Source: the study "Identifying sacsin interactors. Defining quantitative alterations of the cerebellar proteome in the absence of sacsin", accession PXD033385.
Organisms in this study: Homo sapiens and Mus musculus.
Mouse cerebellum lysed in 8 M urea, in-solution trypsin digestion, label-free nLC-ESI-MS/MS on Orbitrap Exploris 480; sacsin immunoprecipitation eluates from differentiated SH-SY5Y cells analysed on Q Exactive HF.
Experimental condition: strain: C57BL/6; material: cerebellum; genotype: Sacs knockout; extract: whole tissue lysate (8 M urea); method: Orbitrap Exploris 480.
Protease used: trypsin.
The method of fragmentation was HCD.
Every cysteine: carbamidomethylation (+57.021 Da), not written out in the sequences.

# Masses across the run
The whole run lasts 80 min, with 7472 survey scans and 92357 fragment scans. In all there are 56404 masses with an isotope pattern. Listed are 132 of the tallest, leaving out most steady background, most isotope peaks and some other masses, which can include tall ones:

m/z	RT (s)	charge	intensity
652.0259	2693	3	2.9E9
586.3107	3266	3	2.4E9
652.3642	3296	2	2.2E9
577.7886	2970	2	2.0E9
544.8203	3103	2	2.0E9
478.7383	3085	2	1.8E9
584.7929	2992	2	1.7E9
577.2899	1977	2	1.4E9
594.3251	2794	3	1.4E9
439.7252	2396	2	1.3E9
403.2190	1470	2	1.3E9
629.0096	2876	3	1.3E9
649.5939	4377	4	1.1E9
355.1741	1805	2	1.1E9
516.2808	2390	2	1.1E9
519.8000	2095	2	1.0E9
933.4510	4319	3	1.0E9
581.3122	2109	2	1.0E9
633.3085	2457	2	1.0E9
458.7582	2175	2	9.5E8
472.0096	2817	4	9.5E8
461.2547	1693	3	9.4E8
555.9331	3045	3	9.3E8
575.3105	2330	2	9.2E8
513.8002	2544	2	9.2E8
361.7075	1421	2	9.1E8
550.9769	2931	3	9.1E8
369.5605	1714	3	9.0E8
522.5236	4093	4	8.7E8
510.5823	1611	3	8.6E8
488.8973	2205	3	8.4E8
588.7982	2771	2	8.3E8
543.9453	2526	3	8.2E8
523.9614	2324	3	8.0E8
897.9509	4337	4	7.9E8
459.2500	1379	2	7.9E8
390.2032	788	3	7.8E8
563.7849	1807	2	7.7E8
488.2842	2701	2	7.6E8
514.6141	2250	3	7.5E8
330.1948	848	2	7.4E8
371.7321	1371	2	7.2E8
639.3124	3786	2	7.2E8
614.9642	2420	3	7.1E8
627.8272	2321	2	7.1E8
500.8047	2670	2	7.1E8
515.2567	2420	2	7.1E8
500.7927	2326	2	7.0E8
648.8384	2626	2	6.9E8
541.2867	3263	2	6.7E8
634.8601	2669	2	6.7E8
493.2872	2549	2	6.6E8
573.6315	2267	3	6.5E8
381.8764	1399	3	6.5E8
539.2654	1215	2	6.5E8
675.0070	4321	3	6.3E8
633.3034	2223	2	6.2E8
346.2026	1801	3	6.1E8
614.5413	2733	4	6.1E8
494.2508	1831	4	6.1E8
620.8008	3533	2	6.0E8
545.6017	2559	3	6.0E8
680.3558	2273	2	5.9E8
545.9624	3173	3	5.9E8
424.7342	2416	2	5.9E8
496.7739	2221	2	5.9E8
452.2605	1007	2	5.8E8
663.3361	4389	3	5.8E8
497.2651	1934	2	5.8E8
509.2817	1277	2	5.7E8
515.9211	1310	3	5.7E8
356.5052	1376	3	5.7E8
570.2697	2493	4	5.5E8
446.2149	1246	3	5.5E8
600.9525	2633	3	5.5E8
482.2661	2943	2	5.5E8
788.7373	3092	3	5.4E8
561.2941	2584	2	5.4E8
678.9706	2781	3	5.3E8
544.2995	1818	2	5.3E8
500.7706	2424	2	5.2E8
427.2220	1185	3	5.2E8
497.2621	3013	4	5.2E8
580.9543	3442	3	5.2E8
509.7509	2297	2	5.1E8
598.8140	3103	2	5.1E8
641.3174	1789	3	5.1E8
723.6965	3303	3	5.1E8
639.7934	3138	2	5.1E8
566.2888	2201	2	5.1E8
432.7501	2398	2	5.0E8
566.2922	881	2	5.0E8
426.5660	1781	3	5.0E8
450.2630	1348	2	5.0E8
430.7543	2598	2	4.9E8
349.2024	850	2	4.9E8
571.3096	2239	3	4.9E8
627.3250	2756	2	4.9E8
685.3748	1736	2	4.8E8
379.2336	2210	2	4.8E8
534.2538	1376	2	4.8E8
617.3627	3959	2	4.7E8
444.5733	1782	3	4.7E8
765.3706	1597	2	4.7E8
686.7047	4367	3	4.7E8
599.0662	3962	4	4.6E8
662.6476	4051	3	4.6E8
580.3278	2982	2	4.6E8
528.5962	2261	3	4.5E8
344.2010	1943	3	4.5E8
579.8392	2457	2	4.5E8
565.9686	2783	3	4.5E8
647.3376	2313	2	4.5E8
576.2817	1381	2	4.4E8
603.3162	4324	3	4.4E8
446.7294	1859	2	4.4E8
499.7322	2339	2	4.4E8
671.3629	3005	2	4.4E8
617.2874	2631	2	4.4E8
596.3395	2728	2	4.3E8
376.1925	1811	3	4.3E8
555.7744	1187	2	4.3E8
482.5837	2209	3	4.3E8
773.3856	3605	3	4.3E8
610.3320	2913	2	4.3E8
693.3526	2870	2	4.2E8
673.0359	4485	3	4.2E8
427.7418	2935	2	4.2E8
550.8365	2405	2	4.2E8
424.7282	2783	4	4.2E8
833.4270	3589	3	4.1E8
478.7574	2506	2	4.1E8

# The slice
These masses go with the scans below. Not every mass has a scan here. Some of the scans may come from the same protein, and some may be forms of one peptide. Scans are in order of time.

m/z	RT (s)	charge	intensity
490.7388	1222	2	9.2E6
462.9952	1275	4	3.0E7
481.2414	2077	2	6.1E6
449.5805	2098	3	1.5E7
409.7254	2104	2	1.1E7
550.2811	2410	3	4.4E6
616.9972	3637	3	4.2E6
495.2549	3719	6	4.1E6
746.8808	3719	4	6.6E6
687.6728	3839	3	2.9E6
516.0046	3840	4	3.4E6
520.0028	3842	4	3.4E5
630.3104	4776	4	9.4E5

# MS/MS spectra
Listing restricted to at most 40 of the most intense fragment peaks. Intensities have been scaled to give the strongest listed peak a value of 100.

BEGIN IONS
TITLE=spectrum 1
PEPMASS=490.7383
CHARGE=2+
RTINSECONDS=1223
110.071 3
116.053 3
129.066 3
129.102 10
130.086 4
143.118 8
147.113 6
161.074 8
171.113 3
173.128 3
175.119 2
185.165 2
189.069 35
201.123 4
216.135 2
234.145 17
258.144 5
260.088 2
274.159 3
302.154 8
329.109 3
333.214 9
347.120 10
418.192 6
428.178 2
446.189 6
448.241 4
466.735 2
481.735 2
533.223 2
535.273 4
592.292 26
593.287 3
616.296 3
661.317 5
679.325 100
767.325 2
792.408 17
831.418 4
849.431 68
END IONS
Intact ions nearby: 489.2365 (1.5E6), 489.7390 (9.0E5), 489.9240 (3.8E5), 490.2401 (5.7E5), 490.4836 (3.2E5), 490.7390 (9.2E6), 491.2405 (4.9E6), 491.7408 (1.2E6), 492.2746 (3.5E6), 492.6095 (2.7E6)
Fragment ions: 147.113 (y1 +K), 234.145 (y2 +S), 333.214 (y3 +V), 448.241 (y4 +D), 535.273 (y5 +S), 592.292 (y6 +G), 679.325 (y7 +S), 792.408 (y8 +I), 849.431 (y9 +G), 189.069 (b2 +MG), 302.154 (b3 +I), 129.102 (y1-H2O), 130.086 (y1-NH3), 216.135 (y2-H2O), 661.317 (y7-H2O), 831.418 (y9-H2O), 161.074 (a2), 274.159 (a3), 481.735 (parent-H2O 2+), 143.118 (int. GI-CO), 171.113 (int. GI), 173.128 (int. IS-CO), 201.123 (int. IS), 258.144 (int. GIS), 260.088 (int. GSD), 347.120 (int. SGSD)
Candidate sequences:
- MGISGSDVSK - 99%

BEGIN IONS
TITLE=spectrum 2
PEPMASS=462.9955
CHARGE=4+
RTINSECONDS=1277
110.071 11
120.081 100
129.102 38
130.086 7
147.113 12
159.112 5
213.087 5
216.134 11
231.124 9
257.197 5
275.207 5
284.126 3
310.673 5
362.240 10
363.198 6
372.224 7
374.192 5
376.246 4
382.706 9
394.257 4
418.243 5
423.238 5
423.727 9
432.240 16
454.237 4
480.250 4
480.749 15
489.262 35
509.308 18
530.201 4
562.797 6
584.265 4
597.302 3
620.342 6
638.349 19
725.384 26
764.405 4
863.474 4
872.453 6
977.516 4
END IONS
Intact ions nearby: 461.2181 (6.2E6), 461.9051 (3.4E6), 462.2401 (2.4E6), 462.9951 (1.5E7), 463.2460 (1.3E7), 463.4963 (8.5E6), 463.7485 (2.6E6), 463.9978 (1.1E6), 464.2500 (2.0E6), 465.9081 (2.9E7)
Fragment ions: none
Candidate sequences: none found

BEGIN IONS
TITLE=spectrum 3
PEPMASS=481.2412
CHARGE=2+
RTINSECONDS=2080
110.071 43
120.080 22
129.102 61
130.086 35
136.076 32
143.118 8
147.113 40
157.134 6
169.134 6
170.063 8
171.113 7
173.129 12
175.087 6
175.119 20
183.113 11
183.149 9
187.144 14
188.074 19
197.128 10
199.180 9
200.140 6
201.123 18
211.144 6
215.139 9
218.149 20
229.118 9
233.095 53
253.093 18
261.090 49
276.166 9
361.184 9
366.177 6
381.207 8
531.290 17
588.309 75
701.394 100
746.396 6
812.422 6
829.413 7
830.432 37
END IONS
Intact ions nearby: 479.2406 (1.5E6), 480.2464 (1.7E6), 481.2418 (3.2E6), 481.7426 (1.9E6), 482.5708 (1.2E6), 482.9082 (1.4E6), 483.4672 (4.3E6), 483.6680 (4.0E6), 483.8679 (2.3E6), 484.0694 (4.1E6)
Fragment ions: 175.119 (y1 +R), 361.184 (y3 +GE), 531.290 (y5 +GL), 588.309 (y6 +G), 701.394 (y7 +L), 830.432 (y8 +E), 261.090 (b2 +ME), 812.422 (y8-H2O), 233.095 (a2), 143.118 (int. LG-CO), 171.113 (int. LG)
Candidate sequences:
- MELGGLGER - 99%

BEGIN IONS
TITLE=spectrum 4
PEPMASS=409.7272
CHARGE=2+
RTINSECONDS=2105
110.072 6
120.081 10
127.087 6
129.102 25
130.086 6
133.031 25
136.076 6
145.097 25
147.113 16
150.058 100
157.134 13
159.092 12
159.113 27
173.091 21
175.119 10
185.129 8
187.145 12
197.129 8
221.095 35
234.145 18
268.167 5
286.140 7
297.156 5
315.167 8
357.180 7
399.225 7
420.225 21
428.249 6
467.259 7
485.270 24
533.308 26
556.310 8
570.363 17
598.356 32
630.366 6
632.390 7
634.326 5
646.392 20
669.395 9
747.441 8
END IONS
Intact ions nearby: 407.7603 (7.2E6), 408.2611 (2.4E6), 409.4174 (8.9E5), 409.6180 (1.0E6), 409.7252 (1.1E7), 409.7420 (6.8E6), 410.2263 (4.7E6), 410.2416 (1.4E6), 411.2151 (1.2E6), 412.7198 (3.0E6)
Fragment ions: 150.058 (y1 +M), 221.095 (y2 +A), 315.167 (b3 +KAD), 428.249 (b4 +I), 485.270 (b5 +G), 598.356 (b6 +I), 669.395 (b7 +A), 297.156 (b3-H2O), 467.259 (b5-H2O), 570.363 (a6), 286.140 (int. DIG), 399.225 (int. DIGI)
Candidate sequences:
- KADIGIAM - 99%

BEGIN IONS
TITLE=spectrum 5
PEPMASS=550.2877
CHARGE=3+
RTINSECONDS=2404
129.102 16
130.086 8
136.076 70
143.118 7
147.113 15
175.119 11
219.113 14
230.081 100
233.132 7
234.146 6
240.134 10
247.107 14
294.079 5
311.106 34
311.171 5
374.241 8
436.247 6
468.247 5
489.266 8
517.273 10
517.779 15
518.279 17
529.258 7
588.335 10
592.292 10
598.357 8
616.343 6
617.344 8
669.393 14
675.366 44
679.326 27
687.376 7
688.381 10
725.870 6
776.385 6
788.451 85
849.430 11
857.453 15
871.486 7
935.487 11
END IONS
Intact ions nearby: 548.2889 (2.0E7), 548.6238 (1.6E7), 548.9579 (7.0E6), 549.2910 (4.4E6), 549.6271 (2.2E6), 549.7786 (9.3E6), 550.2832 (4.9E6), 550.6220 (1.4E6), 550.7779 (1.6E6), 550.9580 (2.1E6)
Against scan 1, the neutral mass is about 668.38 Da heavier. Shared peaks include that scan's y1, y2, y6, y7 and y9. Moved by the same mass: scan 1's b2 to 857.453 (b9 here).
Fragment ions: 147.113 (y1 +K), 234.146 (y2 +S), 592.292 (y6), 679.326 (y7 +S), 849.430 (y9 +GI), 598.357 (b6), 669.393 (b7 +A), 857.453 (b9 +MG), 129.102 (y1-H2O), 130.086 (y1-NH3), 468.247 (b5-NH3)
Candidate sequences:
- KADIGIAMGISGSDVSK - 99%
Likely interfering peptide: YM[Oxidation]LSVDNLK [z=2] - 311.106 (b2), 374.241 (y3), 489.266 (y4), 588.335 (y5), 675.366 (y6), 788.451 (y7), 935.487 (y8)

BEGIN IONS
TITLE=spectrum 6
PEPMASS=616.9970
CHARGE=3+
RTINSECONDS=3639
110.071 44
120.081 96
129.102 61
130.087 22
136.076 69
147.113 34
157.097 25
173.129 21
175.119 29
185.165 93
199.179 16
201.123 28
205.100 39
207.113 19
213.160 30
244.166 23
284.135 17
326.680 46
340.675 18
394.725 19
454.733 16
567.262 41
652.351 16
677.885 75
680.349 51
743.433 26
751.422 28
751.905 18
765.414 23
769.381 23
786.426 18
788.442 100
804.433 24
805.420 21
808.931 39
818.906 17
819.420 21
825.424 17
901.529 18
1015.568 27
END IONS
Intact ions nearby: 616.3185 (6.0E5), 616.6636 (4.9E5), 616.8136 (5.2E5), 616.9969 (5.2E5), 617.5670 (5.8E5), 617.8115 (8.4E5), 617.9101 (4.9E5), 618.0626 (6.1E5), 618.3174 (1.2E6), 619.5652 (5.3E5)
Fragment ions: none
Candidate sequences: unidentified

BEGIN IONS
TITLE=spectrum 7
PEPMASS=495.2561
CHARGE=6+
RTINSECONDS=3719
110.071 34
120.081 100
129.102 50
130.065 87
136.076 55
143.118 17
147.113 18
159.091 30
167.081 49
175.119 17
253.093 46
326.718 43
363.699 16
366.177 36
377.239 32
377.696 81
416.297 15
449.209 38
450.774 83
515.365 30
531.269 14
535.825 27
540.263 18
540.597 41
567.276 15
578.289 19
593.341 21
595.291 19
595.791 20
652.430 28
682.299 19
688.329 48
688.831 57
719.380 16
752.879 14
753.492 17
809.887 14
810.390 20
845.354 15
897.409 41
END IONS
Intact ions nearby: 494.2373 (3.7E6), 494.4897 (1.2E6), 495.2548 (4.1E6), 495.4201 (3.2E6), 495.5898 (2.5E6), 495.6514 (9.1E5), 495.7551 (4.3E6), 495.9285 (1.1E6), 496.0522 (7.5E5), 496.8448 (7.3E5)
Fragment ions: 147.113 (y1 +K), 416.297 (y3 +LR), 515.365 (y4 +V), 652.430 (y5 +H), 326.718 (y5 2+), 377.239 (y6 2+ +T), 450.774 (y7 2+ +F), 535.825 (y9 2+ +GL), 593.341 (y10 2+ +D), 253.093 (b2 +DH), 366.177 (b3 +L), 897.409 (b8), 449.209 (b8 2+), 129.102 (y1-H2O), 110.071 (imm. H), 120.081 (imm. F), 136.076 (imm. Y), 159.091 (imm. W)
Candidate sequences:
- DHLYGT[Dehydrated]LDPNTREWTDGLFTHVLRK - 20%
- DHLYGTLD[Dehydrated]PNTREWTDGLFTHVLRK - 10%
- other - 70%
Too few site-determining ions to place the modification firmly.

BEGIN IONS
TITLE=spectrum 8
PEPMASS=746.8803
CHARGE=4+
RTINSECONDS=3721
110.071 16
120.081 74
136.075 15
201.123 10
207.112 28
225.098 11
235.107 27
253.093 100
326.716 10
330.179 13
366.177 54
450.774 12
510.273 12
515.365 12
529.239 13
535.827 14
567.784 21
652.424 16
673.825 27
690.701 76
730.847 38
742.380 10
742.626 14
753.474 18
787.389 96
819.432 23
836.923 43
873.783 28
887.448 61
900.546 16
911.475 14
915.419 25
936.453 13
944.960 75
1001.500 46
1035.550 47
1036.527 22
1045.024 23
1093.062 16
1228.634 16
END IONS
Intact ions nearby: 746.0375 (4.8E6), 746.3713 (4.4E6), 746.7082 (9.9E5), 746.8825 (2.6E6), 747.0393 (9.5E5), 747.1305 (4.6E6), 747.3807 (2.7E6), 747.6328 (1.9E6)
Fragment ions: 515.365 (y4), 652.424 (y5 +H), 326.716 (y5 2+), 753.474 (y6 +T), 900.546 (y7 +F), 450.774 (y7 2+), 535.827 (y9 2+ +GL), 1035.550 (y17 2+), 690.701 (y17 3+), 1093.062 (y18 2+ +D), 1228.634 (y21 2+ +GTL), 819.432 (y21 3+), 873.783 (y22 3+ +Y), 911.475 (y23 3+ +L), 253.093 (b2 +DH), 366.177 (b3 +L), 529.239 (b4 +Y), 915.419 (b8), 225.098 (a2), 742.380 (parent-H2O 4+), 742.626 (parent-NH3 4+), 110.071 (imm. H), 120.081 (imm. F), 136.075 (imm. Y)
Candidate sequences:
- DHLYGTLDPNTREWTDGLFTHVLRK - 90%

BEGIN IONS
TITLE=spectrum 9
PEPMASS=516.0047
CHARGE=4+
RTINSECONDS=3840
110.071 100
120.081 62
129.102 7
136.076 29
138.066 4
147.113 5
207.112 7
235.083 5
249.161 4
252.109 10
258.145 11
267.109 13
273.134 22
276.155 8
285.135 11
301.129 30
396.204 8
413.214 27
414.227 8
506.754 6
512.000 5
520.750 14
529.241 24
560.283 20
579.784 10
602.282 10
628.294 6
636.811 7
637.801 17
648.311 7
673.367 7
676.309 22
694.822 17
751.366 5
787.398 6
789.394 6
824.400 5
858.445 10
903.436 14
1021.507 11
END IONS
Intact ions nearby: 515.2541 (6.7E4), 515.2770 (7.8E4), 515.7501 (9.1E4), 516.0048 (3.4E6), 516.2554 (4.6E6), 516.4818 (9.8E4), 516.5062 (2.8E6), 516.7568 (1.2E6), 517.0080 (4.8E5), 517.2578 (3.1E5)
Fragment ions: 147.113 (y1 +K), 276.155 (y2 +E), 413.214 (y3 +H), 207.112 (y3 2+), 560.283 (y4 +F), 673.367 (y5 +L), 858.445 (y7 +AN), 1021.507 (y8 +Y), 579.784 (y9 2+ +H), 636.811 (y10 2+ +N), 824.400 (y13 2+ +DFI), 301.129 (b2 +HY), 529.241 (b4 +LD), 676.309 (b5 +F), 789.394 (b6 +I), 903.436 (b7 +N), 520.750 (b8 2+ +H), 602.282 (b9 2+ +Y), 637.801 (b10 2+ +A), 694.822 (b11 2+ +N), 751.366 (b12 2+ +L), 129.102 (y1-H2O), 258.145 (y2-H2O), 628.294 (y10-NH3 2+), 396.204 (b3-H2O), 273.134 (a2), 648.311 (a5), 252.109 (int. NH), 267.109 (int. HE), 285.135 (int. FH), 110.071 (imm. H), 120.081 (imm. F), 136.076 (imm. Y)
Candidate sequences:
- HYLDFINHYANLFHEK - 99%

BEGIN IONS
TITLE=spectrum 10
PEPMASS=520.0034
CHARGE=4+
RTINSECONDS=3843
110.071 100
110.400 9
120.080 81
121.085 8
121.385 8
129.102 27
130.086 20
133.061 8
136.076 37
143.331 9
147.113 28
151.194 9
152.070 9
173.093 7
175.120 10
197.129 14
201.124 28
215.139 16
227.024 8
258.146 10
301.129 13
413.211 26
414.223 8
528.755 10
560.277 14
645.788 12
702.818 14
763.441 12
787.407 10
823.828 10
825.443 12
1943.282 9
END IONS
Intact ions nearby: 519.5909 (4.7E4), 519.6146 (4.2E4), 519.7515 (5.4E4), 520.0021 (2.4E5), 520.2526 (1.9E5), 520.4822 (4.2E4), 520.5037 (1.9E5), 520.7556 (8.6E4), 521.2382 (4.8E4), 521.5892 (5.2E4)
Fragment ions: 147.113 (y1 +K), 413.211 (y3 +HE), 560.277 (y4 +F), 787.407 (y6 +NL), 301.129 (b2 +HY), 528.755 (b8 2+), 645.788 (b10 2+ +YA), 702.818 (b11 2+ +N), 129.102 (y1-H2O), 130.086 (y1-NH3), 258.146 (y2-H2O), 110.071 (imm. H), 120.080 (imm. F), 136.076 (imm. Y), 121.085 (imm. F M+1)
Candidate sequences:
- HYLDFINH[Oxidation]YANLFHEK - 35%
- other - 65%

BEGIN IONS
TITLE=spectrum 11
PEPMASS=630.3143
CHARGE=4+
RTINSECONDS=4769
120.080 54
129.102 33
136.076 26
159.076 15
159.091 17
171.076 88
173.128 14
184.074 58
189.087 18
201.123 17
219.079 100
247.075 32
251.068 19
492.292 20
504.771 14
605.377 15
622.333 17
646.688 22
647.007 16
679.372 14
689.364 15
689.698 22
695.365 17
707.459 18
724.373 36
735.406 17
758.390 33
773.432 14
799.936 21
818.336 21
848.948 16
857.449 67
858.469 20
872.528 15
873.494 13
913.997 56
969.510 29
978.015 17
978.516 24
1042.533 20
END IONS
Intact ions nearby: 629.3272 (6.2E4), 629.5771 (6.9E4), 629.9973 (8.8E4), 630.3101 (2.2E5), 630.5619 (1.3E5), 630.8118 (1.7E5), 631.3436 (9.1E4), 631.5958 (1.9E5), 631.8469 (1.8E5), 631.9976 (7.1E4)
Fragment ions: 492.292 (y4), 605.377 (y5 +I), 622.333 (y10 2+), 735.406 (y12 2+ +IL), 799.936 (y13 2+ +E), 857.449 (y14 2+ +D), 913.997 (y15 2+ +L), 978.015 (y16 2+ +Q), 1042.533 (y17 2+ +E), 695.365 (y17 3+), 724.373 (y18 3+ +S), 247.075 (b2 +DM), 969.510 (y16-NH3 2+), 219.079 (a2), 171.076 (int. TS-H2O), 189.087 (int. TS), 120.080 (imm. F), 978.516 (y16 2+ M+1)
Candidate sequences:
- DMTSEQLDEILRDHTEIVFAR - 90%

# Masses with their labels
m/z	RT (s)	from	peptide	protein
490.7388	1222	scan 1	MGISGSDVSK	Atp1a2 (or a close relative)
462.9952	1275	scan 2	not assigned	-
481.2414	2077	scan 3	MELGGLGER	Atp1a2 (or a close relative)
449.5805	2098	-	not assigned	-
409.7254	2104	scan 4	KADIGIAM	Atp1a2 (or a close relative)
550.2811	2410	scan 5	KADIGIAMGISGSDVSK	Atp1a2 (or a close relative)
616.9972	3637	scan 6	not assigned	-
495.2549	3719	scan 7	DHLYGT[Dehydrated]LDPNTREWTDGLFTHVLRK (only a guess)	Dync1h1, if the peptide is right
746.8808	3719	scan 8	DHLYGTLDPNTREWTDGLFTHVLRK	Dync1h1
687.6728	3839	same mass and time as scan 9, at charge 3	HYLDFINHYANLFHEK	Dync1h1
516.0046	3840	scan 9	HYLDFINHYANLFHEK	Dync1h1
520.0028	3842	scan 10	HYLDFINH[Oxidation]YANLFHEK (only a guess)	Dync1h1, if the peptide is right
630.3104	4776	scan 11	DMTSEQLDEILRDHTEIVFAR	Atp1a2

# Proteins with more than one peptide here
- Scans 1, 3, 4, 5 and 11: 5 peptides of Sodium/potassium-transporting ATPase subunit alpha-2 (Atp1a2, Q6PIE5). These scans cover residues 540-548, 669-689 and 724-740 of its 1020 residues. 4 of the peptides could also come from a close relative.
- Scans 8 and 9: 2 peptides of Cytoplasmic dynein 1 heavy chain 1 (Dync1h1, Q9JHU4). These scans cover residues 2260-2284 and 3173-3188 of its 4644 residues. Scans 7 and 10 may belong here too.